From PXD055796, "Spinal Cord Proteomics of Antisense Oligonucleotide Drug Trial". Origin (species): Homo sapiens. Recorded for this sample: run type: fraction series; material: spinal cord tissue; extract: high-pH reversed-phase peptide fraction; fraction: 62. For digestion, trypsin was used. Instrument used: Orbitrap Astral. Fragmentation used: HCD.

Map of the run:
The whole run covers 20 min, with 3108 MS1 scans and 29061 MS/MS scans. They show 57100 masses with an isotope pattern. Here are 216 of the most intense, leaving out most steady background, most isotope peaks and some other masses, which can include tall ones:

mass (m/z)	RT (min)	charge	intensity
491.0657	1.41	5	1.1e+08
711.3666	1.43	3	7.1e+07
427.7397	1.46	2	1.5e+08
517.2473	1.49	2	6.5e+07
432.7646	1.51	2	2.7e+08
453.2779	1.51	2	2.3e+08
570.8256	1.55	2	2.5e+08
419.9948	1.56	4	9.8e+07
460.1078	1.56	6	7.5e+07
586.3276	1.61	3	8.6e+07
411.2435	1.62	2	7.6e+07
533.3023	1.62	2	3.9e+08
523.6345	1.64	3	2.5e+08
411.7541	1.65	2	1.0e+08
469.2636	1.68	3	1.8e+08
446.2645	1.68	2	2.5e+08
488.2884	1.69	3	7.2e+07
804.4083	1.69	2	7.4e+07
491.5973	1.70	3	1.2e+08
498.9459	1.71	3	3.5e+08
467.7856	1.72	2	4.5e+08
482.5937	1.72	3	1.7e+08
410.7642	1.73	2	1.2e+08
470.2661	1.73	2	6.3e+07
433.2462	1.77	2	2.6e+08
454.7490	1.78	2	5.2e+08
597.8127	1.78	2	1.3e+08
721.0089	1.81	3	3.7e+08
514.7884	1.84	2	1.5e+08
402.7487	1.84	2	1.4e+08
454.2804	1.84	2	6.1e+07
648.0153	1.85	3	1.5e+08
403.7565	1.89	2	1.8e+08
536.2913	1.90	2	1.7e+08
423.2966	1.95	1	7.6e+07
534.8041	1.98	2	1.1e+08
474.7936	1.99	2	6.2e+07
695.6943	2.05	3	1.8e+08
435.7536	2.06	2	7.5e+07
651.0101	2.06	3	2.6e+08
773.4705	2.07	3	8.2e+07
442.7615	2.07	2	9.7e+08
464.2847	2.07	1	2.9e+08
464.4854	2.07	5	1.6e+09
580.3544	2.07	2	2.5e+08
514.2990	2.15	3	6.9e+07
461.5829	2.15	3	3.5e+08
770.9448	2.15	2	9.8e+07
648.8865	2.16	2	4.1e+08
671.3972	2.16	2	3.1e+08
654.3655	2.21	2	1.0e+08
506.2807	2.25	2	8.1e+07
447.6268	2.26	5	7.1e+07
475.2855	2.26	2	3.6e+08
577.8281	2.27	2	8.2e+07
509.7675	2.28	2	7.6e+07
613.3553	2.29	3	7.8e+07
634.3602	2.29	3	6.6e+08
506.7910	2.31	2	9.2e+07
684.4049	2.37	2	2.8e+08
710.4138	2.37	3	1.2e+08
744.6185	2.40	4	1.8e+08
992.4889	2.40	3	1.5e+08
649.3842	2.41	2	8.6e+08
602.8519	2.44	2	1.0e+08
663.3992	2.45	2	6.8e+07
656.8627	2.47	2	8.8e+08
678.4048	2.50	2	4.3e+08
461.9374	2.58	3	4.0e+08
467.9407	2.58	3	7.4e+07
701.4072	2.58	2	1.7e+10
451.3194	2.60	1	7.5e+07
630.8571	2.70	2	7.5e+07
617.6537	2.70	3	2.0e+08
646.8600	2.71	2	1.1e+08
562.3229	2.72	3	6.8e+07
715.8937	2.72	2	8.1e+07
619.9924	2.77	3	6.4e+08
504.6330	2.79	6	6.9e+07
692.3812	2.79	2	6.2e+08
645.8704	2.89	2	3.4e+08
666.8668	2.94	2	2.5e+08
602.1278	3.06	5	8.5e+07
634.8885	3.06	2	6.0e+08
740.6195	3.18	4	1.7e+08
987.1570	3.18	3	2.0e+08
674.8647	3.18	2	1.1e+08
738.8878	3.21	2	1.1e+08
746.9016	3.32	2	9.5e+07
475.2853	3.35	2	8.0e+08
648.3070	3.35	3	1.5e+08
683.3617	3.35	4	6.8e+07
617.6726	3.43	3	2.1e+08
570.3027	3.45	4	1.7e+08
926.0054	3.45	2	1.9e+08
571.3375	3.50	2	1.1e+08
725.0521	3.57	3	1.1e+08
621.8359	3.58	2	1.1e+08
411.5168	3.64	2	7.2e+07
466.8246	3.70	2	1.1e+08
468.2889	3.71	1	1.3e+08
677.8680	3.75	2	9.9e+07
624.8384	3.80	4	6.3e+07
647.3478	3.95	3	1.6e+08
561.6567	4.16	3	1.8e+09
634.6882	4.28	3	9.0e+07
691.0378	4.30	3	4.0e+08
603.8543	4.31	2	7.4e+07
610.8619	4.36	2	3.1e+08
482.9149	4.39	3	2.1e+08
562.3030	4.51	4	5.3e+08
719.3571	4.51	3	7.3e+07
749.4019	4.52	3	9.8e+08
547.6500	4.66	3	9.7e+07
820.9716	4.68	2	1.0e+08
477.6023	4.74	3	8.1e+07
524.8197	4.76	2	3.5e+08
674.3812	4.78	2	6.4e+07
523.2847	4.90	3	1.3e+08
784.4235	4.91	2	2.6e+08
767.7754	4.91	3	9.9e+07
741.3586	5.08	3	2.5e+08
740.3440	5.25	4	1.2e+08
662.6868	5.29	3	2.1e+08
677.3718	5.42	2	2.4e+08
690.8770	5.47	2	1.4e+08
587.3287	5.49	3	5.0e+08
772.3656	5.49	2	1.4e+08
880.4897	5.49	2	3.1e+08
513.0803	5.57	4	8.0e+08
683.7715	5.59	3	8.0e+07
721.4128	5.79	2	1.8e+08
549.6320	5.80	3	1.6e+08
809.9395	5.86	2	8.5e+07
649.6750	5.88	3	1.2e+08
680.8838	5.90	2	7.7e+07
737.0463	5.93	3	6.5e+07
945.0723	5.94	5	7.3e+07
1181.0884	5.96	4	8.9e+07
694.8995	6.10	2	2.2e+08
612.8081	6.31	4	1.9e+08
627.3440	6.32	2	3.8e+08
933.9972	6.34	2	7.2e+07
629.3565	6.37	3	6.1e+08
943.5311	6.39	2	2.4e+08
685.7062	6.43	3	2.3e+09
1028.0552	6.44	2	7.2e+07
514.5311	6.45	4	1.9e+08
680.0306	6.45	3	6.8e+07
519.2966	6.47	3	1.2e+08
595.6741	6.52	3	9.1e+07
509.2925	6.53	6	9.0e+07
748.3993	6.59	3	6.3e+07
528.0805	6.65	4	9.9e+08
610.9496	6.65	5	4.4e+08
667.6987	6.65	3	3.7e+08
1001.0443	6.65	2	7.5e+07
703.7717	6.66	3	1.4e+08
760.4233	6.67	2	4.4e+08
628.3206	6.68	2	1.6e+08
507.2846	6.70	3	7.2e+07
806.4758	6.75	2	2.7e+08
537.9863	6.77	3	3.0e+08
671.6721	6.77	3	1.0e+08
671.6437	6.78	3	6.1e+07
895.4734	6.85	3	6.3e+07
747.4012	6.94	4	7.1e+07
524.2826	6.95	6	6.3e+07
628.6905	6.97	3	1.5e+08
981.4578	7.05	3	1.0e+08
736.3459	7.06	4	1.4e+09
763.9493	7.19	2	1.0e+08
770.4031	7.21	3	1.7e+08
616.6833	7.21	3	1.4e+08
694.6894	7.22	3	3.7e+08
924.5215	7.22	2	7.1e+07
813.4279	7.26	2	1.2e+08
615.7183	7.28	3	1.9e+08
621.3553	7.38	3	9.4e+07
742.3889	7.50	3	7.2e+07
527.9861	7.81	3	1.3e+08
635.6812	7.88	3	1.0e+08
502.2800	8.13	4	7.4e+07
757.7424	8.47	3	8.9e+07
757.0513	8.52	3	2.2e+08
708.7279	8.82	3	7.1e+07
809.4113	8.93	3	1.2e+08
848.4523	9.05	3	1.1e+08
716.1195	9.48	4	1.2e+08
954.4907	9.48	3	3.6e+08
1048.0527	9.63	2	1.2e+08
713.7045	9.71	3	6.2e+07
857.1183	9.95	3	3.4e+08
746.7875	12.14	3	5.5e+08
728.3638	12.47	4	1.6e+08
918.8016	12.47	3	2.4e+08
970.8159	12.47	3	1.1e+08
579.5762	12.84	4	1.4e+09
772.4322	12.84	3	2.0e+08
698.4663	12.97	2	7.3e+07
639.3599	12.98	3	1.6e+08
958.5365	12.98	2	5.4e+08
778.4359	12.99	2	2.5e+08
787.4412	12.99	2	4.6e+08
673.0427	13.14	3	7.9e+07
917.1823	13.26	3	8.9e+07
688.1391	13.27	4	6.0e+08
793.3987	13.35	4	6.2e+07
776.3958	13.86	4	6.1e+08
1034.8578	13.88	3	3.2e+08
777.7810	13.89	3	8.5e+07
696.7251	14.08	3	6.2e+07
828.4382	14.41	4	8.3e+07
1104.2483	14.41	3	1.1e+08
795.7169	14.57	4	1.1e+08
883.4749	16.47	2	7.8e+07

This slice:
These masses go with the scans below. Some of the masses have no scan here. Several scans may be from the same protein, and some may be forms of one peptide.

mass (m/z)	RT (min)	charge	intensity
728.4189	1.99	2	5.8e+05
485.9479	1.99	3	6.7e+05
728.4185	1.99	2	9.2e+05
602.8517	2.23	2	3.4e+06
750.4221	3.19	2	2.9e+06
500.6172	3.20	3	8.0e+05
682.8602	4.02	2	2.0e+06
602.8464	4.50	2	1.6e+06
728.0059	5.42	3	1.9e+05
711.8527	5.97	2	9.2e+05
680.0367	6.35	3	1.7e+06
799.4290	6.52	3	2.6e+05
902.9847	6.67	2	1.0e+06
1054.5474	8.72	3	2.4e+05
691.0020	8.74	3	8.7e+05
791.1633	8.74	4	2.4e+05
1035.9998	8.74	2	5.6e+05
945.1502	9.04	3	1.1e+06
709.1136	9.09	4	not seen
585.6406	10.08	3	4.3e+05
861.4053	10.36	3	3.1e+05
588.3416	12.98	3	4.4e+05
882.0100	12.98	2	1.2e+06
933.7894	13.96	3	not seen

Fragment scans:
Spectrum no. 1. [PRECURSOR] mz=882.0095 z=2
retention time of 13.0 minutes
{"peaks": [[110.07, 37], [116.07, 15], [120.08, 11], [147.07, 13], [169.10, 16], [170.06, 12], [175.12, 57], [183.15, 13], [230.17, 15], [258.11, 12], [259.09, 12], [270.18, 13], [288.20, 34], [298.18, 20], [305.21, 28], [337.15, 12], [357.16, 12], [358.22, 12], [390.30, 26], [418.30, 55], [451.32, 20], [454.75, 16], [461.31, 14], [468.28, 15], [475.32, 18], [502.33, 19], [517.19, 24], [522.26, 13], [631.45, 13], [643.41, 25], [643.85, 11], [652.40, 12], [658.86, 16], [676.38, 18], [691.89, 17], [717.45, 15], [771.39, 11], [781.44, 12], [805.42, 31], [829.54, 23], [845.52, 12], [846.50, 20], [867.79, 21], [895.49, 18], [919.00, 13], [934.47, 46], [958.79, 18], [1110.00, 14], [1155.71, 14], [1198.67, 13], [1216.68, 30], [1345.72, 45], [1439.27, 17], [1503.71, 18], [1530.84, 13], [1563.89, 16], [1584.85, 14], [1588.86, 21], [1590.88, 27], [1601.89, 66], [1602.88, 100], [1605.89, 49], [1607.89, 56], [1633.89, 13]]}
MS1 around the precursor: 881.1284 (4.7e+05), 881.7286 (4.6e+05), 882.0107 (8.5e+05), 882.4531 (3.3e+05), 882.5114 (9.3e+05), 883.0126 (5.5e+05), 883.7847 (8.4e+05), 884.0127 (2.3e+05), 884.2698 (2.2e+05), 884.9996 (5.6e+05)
Proposed peptide: (tmtpro)-IEEEELTLTILR
Assignment confidence: secure
Also possible: none in contention
From: Protein scribble homolog (SCRIB, Q14160)
Peak annotations:
- y1, 175.12
- y2, 288.20
- y4, 502.33
- y7, 829.54
- y10, 1216.68
- y11, 1345.72
- b1, 418.30
- b3, 676.38
- b4, 805.42
- b5, 934.47
- y10-H2O, 1198.67
- a1, 390.30
- cleaved tag, 305.21

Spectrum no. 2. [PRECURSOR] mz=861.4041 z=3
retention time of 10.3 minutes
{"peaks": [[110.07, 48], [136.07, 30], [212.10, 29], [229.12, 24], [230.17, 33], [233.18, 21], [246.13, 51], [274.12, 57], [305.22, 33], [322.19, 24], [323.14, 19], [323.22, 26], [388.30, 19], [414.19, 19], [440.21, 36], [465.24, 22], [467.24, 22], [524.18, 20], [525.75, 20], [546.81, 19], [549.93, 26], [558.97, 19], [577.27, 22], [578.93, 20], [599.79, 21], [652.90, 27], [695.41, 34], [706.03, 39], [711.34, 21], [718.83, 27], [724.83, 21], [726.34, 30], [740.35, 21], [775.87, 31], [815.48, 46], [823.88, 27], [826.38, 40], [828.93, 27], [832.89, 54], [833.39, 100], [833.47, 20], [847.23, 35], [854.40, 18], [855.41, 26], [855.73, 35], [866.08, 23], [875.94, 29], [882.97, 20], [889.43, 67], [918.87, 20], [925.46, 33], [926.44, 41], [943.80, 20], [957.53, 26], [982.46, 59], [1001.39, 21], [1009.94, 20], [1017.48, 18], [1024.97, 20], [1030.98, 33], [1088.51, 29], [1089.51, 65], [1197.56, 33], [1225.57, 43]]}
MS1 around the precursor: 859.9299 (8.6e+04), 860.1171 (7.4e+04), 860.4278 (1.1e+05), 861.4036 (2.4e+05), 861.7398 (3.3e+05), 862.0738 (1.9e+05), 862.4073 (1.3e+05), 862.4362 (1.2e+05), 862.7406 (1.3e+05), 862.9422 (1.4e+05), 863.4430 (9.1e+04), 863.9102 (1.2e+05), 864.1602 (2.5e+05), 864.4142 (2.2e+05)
Proposed peptide: (tmtpro)-C(cam)ETMVYHPNIDLEGNVC(cam)LN
Assignment confidence: secure
Also possible: none in contention
From: NEDD8-conjugating enzyme Ubc12 (UBE2M, P61081)
Peak annotations:
- b1, 465.24
- b4, 826.38
- b5, 925.46
- b6, 1088.51
- b7, 1225.57
- b9++, 718.83
- b11++, 832.89
- b12++, 889.43
- b14++, 982.46
- y2-NH3, 229.12
- b11-H2O++, 823.88
- b15-NH3++, 1030.98
- a7, 1197.56
- p-H2O+++, 855.41
- p-NH3+++, 855.73
- int PNID, 440.21
- imm(H), 110.07
- imm(Y), 136.07
- b11++ isotope, 833.39

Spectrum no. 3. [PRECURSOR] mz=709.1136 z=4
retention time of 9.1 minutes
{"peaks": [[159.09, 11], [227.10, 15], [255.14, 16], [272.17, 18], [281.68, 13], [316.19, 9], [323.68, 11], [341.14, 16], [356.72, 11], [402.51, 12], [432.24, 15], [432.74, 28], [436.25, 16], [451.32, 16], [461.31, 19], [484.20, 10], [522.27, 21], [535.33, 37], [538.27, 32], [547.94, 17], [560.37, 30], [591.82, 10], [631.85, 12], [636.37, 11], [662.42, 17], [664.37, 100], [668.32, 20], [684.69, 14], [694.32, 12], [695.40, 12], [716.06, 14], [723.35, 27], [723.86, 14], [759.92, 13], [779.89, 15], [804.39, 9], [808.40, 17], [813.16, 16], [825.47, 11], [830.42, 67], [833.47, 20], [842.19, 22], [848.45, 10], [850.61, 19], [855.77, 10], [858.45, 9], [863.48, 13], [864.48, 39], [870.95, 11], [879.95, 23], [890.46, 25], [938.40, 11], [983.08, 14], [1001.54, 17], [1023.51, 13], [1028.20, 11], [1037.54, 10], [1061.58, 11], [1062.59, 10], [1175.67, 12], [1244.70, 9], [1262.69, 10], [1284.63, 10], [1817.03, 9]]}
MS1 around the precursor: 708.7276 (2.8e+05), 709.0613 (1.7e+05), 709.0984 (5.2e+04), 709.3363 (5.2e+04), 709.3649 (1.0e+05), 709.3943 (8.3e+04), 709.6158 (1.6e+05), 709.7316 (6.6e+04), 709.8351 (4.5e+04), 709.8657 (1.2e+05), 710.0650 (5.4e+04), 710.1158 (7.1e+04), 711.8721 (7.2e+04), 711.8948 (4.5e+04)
Proposed peptide: (tmtpro)-MVEPENAVTITPLRPEDDYSPR
Assignment confidence: probable
Also possible: none in contention
From: Protein scribble homolog (SCRIB, Q14160)
Peak annotations:
- y2, 272.17
- y4, 522.27
- y12++, 723.35
- y13++, 779.89
- y14++, 830.42
- y15++, 879.95
- b1, 436.25
- b2, 535.33
- b3, 664.37
- b5, 890.46
- y2-NH3, 255.14
- y15-H2O++, 870.95
- a3, 636.37
- int TIT, 316.19
- int PEN, 341.14

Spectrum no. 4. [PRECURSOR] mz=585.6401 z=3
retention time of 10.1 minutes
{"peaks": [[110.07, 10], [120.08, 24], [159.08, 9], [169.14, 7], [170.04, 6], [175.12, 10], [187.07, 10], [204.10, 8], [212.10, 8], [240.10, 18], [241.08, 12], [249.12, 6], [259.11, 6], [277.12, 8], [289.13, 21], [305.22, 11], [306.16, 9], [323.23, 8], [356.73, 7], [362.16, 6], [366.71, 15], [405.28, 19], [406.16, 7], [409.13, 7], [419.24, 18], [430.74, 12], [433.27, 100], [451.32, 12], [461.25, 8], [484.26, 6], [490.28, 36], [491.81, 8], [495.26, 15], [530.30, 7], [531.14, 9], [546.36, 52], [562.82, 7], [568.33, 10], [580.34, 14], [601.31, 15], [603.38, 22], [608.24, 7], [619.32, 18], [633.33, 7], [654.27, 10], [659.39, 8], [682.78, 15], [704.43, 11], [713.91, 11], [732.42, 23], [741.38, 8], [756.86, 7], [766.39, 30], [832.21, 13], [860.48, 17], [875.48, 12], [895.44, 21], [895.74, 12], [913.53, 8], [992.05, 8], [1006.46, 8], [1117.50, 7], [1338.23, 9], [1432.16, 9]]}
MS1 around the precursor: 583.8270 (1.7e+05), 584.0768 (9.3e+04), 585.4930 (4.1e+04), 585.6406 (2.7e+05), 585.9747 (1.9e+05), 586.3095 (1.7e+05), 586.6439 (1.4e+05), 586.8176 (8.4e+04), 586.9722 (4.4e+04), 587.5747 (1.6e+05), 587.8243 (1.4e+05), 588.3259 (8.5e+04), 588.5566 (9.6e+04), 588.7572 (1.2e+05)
Proposed peptide: (tmtpro)-QIGEQEFEALMR
Assignment confidence: secure
Also possible: none in contention
From: Alpha-adducin (ADD1, P35611)
Peak annotations:
- y1, 175.12
- y2, 306.16
- y3, 419.24
- y4, 490.28
- y5, 619.32
- y6, 766.39
- y7, 895.44
- b1, 433.27
- b2, 546.36
- b3, 603.38
- b4, 732.42
- b5, 860.48
- y2-NH3, 289.13
- y5-H2O, 601.31
- y8-NH3, 1006.46
- a1, 405.28
- int GE-CO, 159.08
- int GE, 187.07
- int EF-CO, 249.12
- int EF-H2O, 259.11
- int EF, 277.12
- int EFE, 406.16
- imm(F), 120.08
- cleaved tag, 305.22

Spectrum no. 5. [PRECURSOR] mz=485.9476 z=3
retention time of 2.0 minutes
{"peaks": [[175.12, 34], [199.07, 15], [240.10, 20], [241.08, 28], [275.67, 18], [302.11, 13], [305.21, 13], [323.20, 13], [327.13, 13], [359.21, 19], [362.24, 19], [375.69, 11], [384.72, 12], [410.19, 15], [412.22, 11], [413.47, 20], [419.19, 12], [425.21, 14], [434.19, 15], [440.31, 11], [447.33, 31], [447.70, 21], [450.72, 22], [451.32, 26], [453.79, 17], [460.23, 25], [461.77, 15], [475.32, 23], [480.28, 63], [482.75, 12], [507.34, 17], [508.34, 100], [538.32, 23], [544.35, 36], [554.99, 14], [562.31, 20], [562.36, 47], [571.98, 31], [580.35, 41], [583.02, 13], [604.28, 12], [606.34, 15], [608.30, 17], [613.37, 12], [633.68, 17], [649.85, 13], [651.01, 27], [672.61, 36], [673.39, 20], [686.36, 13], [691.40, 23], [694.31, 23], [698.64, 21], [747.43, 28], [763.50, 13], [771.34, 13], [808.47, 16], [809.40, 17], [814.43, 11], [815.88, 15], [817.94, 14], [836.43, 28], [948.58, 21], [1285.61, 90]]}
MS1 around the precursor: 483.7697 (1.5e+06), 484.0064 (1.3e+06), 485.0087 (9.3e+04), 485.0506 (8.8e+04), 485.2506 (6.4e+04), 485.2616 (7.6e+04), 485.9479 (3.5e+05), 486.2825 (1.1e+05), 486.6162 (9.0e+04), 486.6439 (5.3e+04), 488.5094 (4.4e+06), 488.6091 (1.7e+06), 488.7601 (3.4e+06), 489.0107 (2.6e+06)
Proposed peptide: (tmtpro)-GISEQEGK(tmtpro)
Assignment confidence: secure
Also possible: none in contention
From: Adenylate cyclase type 8 (ADCY8, P40145)
Peak annotations:
- y1, 451.32
- y2, 508.34
- b1, 362.24
- b2, 475.32
- b3, 562.36
- b4, 691.40
- y4-H2O, 747.43
- y6-NH3++, 482.75
- b3-H2O, 544.35
- b4-H2O, 673.39
- a2, 447.33
- p-NH3+++, 480.28
- cleaved tag, 305.21

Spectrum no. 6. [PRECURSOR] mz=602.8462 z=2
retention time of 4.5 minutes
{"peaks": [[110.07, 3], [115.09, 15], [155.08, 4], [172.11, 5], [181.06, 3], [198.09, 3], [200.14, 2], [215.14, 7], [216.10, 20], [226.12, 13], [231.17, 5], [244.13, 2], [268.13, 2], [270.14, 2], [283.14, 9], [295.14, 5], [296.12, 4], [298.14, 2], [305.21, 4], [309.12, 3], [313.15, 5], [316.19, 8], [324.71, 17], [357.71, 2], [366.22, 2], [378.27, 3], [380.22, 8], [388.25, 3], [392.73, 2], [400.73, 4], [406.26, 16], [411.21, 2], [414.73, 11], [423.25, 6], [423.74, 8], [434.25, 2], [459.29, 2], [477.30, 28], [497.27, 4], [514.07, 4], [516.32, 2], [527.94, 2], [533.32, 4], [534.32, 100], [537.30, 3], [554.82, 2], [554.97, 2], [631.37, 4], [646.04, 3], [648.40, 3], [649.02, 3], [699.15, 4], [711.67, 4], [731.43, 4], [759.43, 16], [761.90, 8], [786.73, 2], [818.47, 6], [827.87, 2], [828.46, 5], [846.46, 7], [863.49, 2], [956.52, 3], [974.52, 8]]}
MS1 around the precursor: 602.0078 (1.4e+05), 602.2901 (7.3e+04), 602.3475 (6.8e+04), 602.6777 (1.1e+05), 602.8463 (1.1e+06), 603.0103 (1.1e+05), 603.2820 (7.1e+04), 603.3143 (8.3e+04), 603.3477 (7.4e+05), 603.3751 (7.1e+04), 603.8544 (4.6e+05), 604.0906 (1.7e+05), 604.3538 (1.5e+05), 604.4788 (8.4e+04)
Proposed peptide: (tmtpro)-TAGPQSQVL
Assignment confidence: secure
Also possible: none in contention
From: Alpha-adducin (ADD1, P35611)
Peak annotations:
- y2, 231.17
- b1, 406.26
- b2, 477.30
- b3, 534.32
- b4, 631.37
- b5, 759.43
- b6, 846.46
- b7, 974.52
- b2-H2O, 459.29
- b6-H2O, 828.46
- b7-H2O, 956.52
- a1, 378.27
- a5, 731.43
- a6, 818.47
- int GP, 155.08
- int QS-H2O, 198.09
- int QS, 216.10
- int PQ, 226.12
- int GPQ, 283.14
- int PQS-H2O, 295.14
- int PQS, 313.15
- cleaved tag, 305.21

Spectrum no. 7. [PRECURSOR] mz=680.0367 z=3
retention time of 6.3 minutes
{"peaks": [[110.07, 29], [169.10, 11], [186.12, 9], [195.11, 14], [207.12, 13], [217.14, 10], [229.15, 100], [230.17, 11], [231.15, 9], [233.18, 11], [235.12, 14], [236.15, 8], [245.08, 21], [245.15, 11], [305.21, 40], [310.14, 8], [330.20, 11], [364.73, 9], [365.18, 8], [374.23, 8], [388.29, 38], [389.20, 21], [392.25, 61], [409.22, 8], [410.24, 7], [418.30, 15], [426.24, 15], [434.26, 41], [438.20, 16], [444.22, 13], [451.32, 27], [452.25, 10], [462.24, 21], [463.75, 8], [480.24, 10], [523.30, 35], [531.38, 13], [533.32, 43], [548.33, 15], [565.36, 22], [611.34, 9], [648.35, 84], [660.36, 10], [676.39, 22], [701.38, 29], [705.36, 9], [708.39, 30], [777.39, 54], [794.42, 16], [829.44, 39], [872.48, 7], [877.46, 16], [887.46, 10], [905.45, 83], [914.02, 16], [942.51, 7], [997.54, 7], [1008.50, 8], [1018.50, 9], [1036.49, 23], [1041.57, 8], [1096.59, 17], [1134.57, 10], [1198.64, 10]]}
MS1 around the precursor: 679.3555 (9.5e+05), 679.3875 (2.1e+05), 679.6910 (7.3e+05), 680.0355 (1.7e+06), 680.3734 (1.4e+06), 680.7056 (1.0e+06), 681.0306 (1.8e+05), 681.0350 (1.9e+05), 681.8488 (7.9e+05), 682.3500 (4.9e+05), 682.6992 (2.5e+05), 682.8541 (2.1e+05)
Proposed peptide: (tmtpro)-SPPDQPAVPHPPPSTPI
Assignment confidence: secure
Also possible: none in contention
From: Alpha-adducin (ADD1, P35611)
Peak annotations:
- y2, 229.15
- y3, 330.20
- y6, 611.34
- y7, 708.39
- y9, 942.51
- y10, 1041.57
- b1, 392.25
- b4, 701.38
- b5, 829.44
- b7, 997.54
- b8, 1096.59
- y13-H2O++, 660.36
- int PPD, 310.14
- int PPDQ, 438.20
- int PPPST, 480.24
- imm(H), 110.07
- cleaved tag, 305.21

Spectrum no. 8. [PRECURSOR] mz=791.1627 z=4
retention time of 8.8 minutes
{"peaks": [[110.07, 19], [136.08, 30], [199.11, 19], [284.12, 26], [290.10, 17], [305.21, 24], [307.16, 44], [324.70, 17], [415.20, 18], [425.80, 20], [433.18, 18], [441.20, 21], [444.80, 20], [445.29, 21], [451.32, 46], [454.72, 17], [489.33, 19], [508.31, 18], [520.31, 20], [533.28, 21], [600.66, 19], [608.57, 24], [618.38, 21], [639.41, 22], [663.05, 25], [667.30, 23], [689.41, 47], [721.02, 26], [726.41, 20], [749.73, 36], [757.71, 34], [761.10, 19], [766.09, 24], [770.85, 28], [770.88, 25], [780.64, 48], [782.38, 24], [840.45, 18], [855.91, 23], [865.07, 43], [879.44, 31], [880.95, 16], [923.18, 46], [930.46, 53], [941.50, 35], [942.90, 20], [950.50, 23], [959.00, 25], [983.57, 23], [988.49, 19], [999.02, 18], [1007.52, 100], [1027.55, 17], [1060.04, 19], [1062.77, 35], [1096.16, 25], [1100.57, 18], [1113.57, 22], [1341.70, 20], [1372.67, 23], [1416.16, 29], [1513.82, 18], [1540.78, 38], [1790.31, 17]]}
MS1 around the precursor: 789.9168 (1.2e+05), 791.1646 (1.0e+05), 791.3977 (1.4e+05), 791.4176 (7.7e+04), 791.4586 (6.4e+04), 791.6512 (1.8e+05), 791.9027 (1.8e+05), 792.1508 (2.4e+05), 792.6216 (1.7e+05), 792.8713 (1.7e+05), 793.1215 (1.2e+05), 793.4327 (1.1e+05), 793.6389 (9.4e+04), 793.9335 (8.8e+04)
Proposed peptide: (tmtpro)-LAEAPSPAPTPSPTPVEDLGPQTSTSPGR
Assignment confidence: probable
Also possible: none in contention
From: Protein scribble homolog (SCRIB, Q14160)
Peak annotations:
- y9, 930.46
- y11, 1100.57
- y15++, 770.88
- y28++, 1372.67
- b2, 489.33
- b3, 618.38
- b4, 689.41
- cleaved tag, 305.21

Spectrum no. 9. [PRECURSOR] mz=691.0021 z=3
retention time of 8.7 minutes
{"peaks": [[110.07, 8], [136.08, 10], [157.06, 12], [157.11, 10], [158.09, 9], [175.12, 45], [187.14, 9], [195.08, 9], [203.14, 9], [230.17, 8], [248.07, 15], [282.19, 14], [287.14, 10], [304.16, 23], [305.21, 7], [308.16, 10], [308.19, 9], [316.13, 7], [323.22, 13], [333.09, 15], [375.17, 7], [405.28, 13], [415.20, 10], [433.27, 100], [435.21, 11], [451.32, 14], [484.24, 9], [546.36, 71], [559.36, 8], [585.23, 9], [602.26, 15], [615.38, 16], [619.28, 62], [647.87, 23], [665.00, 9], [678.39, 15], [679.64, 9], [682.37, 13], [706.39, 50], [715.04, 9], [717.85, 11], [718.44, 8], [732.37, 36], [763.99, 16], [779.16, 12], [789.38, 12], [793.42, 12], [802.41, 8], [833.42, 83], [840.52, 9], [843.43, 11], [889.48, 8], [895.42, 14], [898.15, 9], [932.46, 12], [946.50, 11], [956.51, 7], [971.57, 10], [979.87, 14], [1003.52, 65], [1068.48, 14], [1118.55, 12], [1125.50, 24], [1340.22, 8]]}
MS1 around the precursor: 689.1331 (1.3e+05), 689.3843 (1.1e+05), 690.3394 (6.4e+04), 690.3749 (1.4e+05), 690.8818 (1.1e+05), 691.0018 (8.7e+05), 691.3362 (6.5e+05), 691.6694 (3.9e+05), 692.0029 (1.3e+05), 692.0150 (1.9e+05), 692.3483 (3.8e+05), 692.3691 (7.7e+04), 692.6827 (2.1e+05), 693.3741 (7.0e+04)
Proposed peptide: (tmtpro)-QIC(cam)SC(cam)DGLTIWEER
Assignment confidence: secure
Also possible: none in contention
From: Copper chaperone for superoxide dismutase (CCS, O14618)
Peak annotations:
- y1, 175.12
- y2, 304.16
- y4, 619.28
- y5, 732.37
- y6, 833.42
- y7, 946.50
- y8, 1003.52
- y9, 1118.55
- b1, 433.27
- b2, 546.36
- b3, 706.39
- b4, 793.42
- b6, 1068.48
- b7, 1125.50
- y1-H2O, 157.11
- y1-NH3, 158.09
- y2-NH3, 287.14
- y3-H2O, 415.20
- y4-NH3, 602.26
- a1, 405.28
- a3, 678.39
- int C(cam)S, 248.07
- int WE, 316.13
- int C(cam)DG, 333.09
- cleaved tag, 305.21

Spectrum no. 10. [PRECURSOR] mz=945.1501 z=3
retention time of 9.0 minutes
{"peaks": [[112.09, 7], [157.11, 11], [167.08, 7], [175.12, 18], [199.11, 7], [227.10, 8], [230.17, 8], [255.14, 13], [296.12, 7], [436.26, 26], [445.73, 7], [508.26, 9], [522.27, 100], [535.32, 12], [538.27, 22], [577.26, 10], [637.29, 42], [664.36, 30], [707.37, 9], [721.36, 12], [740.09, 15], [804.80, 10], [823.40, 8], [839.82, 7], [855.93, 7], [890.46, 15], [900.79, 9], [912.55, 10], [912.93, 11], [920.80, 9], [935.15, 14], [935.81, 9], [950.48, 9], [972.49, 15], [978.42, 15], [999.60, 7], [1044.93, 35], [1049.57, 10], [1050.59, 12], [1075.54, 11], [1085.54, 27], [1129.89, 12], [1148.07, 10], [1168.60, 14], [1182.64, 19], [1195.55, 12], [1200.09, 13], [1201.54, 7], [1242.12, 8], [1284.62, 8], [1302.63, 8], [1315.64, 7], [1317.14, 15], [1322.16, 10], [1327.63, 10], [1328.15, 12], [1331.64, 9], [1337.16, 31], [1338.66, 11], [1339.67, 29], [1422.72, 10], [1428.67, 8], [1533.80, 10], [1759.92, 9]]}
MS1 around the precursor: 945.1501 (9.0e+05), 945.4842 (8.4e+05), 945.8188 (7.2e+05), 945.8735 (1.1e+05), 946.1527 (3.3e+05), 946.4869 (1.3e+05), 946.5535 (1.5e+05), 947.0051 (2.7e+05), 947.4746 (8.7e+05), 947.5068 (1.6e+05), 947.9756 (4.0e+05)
The same neutral mass as scan 3, in a different charge state and at about the same time. Recurring here: scan 3's b1, b2, b3, b5 and y4.
Proposed peptide: (tmtpro)-MVEPENAVTITPLRPEDDYSPR
Assignment confidence: probable
Also possible: none in contention
From: Protein scribble homolog (SCRIB, Q14160)
Peak annotations:
- y1, 175.12
- y4, 522.27
- y5, 637.29
- y8, 978.42
- y17++, 972.49
- y19++, 1085.54
- b1, 436.26
- b2, 535.32
- b3, 664.36
- b5, 890.46
- b7, 1075.54
- y1-H2O, 157.11
- y2-NH3, 255.14
- y11-NH3, 1327.63
- y12-NH3, 1428.67
- b18-NH3++, 1148.07

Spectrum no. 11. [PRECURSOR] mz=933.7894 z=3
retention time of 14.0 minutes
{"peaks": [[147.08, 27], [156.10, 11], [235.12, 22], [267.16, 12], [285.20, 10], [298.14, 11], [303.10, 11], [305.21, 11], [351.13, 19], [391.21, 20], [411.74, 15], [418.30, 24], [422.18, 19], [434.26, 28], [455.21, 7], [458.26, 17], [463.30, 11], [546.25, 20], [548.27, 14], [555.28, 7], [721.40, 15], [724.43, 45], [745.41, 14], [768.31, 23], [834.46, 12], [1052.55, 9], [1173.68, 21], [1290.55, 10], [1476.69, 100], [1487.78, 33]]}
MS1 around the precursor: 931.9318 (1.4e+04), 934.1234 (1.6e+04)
Proposed peptide: no reliable match

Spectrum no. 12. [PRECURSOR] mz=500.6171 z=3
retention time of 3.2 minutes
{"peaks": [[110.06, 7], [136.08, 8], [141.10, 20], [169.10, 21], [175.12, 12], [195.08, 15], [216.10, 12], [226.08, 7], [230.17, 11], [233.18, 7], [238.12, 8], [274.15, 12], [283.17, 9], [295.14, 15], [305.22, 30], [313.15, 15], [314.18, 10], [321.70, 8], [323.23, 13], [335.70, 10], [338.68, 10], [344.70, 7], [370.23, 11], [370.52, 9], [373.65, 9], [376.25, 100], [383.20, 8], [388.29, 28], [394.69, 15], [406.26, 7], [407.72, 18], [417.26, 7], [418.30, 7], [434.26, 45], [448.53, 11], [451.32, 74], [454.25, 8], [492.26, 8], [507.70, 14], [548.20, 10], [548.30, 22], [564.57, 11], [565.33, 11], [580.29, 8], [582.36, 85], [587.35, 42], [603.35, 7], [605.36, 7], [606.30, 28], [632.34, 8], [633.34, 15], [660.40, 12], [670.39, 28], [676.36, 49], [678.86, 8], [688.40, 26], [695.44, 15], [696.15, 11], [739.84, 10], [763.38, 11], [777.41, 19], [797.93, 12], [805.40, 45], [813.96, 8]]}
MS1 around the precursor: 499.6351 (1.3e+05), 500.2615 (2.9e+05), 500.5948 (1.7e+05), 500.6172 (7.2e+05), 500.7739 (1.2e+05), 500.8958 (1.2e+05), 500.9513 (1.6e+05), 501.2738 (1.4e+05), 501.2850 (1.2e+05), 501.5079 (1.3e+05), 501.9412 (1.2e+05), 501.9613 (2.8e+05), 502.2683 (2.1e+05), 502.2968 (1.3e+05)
Proposed peptide: (tmtpro)-ENQELMK(tmtpro)
Assignment confidence: secure
Also possible: none in contention
From: Nestin (NES, P48681)
Peak annotations:
- y1, 451.32
- y2, 582.36
- y3, 695.44
- b1, 434.26
- b2, 548.30
- b3, 676.36
- b4, 805.40
- y2-NH3, 565.33
- y2-NH3++, 283.17
- a1, 406.26
- cleaved tag, 305.22

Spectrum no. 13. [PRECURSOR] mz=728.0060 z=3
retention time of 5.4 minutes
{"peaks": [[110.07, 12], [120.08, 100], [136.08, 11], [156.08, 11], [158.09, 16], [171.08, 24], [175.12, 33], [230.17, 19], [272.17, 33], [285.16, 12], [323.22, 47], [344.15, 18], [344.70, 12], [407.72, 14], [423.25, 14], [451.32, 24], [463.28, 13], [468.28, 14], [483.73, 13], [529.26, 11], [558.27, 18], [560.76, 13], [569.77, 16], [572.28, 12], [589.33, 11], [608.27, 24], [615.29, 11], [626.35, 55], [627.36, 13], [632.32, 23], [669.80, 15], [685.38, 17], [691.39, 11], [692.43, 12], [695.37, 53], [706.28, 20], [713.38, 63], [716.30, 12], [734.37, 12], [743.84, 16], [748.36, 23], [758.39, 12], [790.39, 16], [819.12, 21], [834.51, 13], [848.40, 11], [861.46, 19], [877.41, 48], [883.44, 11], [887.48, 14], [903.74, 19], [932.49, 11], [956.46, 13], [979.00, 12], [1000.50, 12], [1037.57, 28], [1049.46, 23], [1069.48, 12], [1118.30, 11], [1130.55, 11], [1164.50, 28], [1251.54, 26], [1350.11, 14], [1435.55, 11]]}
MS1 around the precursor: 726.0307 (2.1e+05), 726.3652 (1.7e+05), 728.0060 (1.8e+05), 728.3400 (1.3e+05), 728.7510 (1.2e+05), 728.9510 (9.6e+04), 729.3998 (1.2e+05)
Proposed peptide: (tmtpro)-TGYSFASDGDSGTC(cam)SPLR
Assignment confidence: secure
Also possible: none in contention
From: Alpha-adducin (ADD1, P35611)
Peak annotations:
- y1, 175.12
- y5, 632.32
- y7, 790.39
- y8, 877.41
- y10, 1049.46
- y11, 1164.50
- y12, 1251.54
- b2, 463.28
- b3, 626.35
- b4, 713.38
- y1-NH3, 158.09
- y5-NH3, 615.29
- b4-H2O, 695.37
- b7-H2O, 1000.50
- a4, 685.38
- imm(F), 120.08
- imm(Y), 136.08

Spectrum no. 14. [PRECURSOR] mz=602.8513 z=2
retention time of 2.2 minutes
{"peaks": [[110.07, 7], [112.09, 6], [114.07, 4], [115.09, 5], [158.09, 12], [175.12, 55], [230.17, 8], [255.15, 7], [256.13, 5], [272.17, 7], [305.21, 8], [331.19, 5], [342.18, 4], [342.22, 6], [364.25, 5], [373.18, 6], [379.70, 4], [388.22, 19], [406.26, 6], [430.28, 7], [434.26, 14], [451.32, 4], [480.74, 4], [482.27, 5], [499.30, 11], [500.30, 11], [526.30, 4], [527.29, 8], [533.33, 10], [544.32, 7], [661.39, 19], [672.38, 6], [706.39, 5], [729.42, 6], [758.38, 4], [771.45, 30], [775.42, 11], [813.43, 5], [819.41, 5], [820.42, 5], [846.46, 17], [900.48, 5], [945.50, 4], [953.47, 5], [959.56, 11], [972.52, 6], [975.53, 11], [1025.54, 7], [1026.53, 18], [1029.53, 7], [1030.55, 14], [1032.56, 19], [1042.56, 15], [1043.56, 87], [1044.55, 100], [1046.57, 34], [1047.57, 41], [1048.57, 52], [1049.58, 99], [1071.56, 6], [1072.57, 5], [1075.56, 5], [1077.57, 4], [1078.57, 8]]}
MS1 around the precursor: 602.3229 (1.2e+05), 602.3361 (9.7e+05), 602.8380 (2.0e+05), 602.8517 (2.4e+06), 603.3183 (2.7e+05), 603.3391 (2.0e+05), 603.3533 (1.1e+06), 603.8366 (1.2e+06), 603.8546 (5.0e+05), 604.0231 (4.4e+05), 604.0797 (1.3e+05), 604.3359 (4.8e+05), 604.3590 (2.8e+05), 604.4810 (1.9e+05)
Proposed peptide: (tmtpro)-EVQNALAR
Assignment confidence: secure
Also possible: none in contention
From: ABC-type oligopeptide transporter ABCB9 (ABCB9, Q9NP78)
Peak annotations:
- y1, 175.12
- y4, 430.28
- y5, 544.32
- y6, 672.38
- y7, 771.45
- b1, 434.26
- b2, 533.33
- b3, 661.39
- b4, 775.42
- b5, 846.46
- y1-NH3, 158.09
- y3-NH3, 342.22
- y5-NH3, 527.29
- a1, 406.26
- int VQN, 342.18
- imm(R-NH3), 112.09
- cleaved tag, 305.21

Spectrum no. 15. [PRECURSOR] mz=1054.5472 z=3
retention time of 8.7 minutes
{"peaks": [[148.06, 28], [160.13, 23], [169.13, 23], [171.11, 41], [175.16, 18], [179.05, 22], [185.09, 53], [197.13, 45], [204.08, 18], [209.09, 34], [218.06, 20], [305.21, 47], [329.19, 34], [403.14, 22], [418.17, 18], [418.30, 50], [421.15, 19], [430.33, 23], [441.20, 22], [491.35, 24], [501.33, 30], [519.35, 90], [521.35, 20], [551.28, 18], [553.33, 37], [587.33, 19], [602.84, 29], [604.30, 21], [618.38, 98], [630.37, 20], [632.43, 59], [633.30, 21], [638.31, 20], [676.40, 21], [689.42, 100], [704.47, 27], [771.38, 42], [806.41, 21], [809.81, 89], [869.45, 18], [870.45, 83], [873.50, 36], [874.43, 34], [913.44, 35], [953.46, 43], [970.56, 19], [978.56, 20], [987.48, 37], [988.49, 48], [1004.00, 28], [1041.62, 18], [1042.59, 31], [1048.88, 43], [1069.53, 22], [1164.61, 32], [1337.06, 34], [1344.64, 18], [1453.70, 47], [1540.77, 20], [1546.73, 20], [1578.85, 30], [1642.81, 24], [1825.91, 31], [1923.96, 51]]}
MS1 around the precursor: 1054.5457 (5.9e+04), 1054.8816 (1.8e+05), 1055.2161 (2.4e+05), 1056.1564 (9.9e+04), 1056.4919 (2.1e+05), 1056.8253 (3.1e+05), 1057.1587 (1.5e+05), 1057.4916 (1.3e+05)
Proposed peptide: (tmtpro)-LAEAPSPAPTPSPTPVEDLGPQTSTSPGR
Assignment confidence: probable
Also possible: none in contention
From: Protein scribble homolog (SCRIB, Q14160)
Peak annotations:
- y3, 329.19
- y6, 604.30
- y10, 987.48
- y13, 1344.64
- y15, 1540.77
- y18, 1825.91
- y18++, 913.44
- b1, 418.30
- b3, 618.38
- b4, 689.42
- b6, 873.50
- b7, 970.56
- y19-NH3++, 953.46
- y20-NH3++, 1004.00
- p-NH3+++, 1048.88
- int PVED, 441.20
- int PSPAPT, 551.28
- cleaved tag, 305.21

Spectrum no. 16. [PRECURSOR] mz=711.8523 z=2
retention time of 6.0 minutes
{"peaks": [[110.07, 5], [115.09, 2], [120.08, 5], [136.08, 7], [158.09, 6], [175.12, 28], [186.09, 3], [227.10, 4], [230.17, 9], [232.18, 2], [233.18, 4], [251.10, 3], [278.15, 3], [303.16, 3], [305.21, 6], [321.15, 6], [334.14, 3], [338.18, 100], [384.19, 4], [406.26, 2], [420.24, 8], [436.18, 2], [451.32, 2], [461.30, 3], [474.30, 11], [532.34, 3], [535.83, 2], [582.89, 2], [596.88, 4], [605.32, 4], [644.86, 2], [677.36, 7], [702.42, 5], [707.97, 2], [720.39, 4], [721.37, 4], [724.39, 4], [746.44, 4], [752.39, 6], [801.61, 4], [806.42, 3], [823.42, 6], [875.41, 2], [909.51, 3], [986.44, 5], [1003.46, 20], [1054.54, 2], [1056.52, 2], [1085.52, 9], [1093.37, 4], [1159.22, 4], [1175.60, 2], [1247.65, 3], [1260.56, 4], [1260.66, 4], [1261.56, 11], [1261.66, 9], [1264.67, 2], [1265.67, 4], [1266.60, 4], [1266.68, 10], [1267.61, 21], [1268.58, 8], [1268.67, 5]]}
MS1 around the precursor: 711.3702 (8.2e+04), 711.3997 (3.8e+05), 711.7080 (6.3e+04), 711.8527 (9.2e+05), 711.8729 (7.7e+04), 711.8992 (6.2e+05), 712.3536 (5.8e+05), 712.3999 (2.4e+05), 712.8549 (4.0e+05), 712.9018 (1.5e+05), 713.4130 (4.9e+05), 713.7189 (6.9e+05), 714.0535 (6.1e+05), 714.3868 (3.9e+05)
Proposed peptide: (tmtpro)-DQGFAFDYR
Assignment confidence: secure
Also possible: none in contention
From: Adenylate cyclase type 8 (ADCY8, P40145)
Peak annotations:
- y1, 175.12
- y2, 338.18
- y8, 1003.46
- b1, 420.24
- b3, 605.32
- b4, 752.39
- b5, 823.42
- b7, 1085.52
- y1-NH3, 158.09
- y2-NH3, 321.15
- y3-NH3, 436.18
- y8-NH3, 986.44
- a4, 724.39
- int QG, 186.09
- int AFD, 334.14
- imm(F), 120.08
- imm(Y), 136.08
- cleaved tag, 305.21

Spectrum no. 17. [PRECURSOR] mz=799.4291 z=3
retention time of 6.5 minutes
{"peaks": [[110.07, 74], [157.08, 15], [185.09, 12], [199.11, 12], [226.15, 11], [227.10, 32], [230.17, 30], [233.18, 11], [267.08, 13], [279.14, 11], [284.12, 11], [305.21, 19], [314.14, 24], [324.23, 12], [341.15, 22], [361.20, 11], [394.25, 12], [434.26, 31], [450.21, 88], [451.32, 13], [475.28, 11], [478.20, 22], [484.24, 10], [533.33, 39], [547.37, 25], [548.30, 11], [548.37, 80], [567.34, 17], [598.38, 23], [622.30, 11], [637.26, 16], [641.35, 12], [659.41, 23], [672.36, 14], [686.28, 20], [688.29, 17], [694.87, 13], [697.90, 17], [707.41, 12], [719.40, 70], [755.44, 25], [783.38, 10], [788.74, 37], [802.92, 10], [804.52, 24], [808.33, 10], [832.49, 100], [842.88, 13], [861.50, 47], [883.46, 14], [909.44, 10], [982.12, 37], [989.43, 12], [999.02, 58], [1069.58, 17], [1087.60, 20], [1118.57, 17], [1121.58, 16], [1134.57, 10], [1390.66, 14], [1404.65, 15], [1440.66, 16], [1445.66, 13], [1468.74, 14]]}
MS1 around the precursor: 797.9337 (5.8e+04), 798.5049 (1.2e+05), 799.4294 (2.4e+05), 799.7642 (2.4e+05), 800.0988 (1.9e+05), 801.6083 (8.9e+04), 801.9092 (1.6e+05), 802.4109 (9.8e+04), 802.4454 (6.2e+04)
Proposed peptide: (tmtpro)-EVWIPGEGHPESPEPK(tmtpro)
Assignment confidence: secure
Also possible: none in contention
From: Nestin (NES, P48681)
Peak annotations:
- y1, 451.32
- y2, 548.37
- y5, 861.50
- y7, 1087.60
- y9++, 641.35
- b1, 434.26
- b2, 533.33
- b3, 719.40
- b4, 832.49
- y3-H2O, 659.41
- y7-H2O, 1069.58
- b10-H2O++, 694.87
- b12-H2O++, 802.92
- int PES, 314.14
- int PGEG, 341.15
- int PGEGH, 478.20
- imm(H), 110.07
- cleaved tag, 305.21

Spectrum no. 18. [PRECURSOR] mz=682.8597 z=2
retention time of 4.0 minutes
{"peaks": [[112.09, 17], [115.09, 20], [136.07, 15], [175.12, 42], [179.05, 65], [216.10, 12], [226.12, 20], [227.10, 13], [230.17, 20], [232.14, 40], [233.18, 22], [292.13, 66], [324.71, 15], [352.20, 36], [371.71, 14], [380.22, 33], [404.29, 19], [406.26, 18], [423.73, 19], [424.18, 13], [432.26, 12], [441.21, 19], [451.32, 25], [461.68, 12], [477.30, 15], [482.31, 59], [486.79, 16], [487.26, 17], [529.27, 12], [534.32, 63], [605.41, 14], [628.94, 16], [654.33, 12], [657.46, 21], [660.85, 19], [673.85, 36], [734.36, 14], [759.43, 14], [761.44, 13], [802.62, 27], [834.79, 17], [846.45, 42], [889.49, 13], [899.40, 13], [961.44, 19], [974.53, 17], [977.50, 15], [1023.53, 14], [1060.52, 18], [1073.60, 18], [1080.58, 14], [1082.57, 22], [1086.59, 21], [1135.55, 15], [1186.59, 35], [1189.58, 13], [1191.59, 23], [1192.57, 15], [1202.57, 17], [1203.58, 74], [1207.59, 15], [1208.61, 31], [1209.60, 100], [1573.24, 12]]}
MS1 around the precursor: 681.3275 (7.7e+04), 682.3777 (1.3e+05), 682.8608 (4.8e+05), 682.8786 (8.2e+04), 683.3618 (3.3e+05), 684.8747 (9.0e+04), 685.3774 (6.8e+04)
Against scan 6, the neutral mass is about 160.03 Da heavier. The peaks in common include that scan's b1, b2, b3, b5, b6 and b7.
Proposed peptide: (tmtpro)-TAGPQSQVLC(cam)
Assignment confidence: secure
Also possible: none in contention
From: Alpha-adducin (ADD1, P35611)
Peak annotations:
- y1, 179.05
- y2, 292.13
- y6, 734.36
- b1, 406.26
- b2, 477.30
- b3, 534.32
- b5, 759.43
- b6, 846.45
- b7, 974.53
- b8, 1073.60
- p-H2O++, 673.85
- int PQSQ, 441.21

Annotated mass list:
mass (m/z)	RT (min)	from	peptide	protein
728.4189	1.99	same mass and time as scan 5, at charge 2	(tmtpro)-GISEQEGK(tmtpro)	ADCY8
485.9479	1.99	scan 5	(tmtpro)-GISEQEGK(tmtpro)	ADCY8
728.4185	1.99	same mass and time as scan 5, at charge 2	(tmtpro)-GISEQEGK(tmtpro)	ADCY8
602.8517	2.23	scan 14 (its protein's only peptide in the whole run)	(tmtpro)-EVQNALAR	ABCB9 (rests on one peptide)
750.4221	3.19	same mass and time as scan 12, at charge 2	(tmtpro)-ENQELMK(tmtpro)	NES
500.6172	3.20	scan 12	(tmtpro)-ENQELMK(tmtpro)	NES
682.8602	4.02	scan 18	(tmtpro)-TAGPQSQVLC(cam)	ADD1
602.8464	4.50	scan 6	(tmtpro)-TAGPQSQVL	ADD1
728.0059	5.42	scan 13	(tmtpro)-TGYSFASDGDSGTC(cam)SPLR	ADD1
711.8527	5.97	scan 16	(tmtpro)-DQGFAFDYR	ADCY8
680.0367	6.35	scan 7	(tmtpro)-SPPDQPAVPHPPPSTPI	ADD1
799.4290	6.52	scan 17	(tmtpro)-EVWIPGEGHPESPEPK(tmtpro)	NES
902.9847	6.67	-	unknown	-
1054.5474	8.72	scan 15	(tmtpro)-LAEAPSPAPTPSPTPVEDLGPQTSTSPGR	SCRIB
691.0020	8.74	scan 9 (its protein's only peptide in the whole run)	(tmtpro)-QIC(cam)SC(cam)DGLTIWEER	CCS (rests on one peptide)
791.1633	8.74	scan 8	(tmtpro)-LAEAPSPAPTPSPTPVEDLGPQTSTSPGR	SCRIB
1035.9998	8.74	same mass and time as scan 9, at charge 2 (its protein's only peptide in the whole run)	(tmtpro)-QIC(cam)SC(cam)DGLTIWEER	CCS (rests on one peptide)
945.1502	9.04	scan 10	(tmtpro)-MVEPENAVTITPLRPEDDYSPR	SCRIB
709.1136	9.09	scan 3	(tmtpro)-MVEPENAVTITPLRPEDDYSPR	SCRIB
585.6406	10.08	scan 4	(tmtpro)-QIGEQEFEALMR	ADD1
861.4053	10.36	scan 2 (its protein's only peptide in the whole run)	(tmtpro)-C(cam)ETMVYHPNIDLEGNVC(cam)LN	UBE2M (rests on one peptide)
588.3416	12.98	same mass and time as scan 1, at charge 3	(tmtpro)-IEEEELTLTILR	SCRIB
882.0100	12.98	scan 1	(tmtpro)-IEEEELTLTILR	SCRIB
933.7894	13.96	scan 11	unknown	-

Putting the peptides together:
- Scans 1, 3, 8, 10 and 15: 3 peptides of Protein scribble homolog (SCRIB, Q14160). These scans cover residues 722-733, 816-837 and 1536-1564 of its 1655 residues.
- Scans 4, 6, 7, 13 and 18: 5 peptides of Alpha-adducin (ADD1, P35611). These scans cover residues 371-382, 417-434, 516-525 and 600-616 of its 737 residues.
- Scans 5 and 16: 2 peptides of Adenylate cyclase type 8 (ADCY8, P40145). These scans cover residues 1142-1150 and 1157-1164 of its 1251 residues.
- Scans 12 and 17: 2 peptides of Nestin (NES, P48681). These scans cover residues 631-637 and 1005-1020 of its 1621 residues.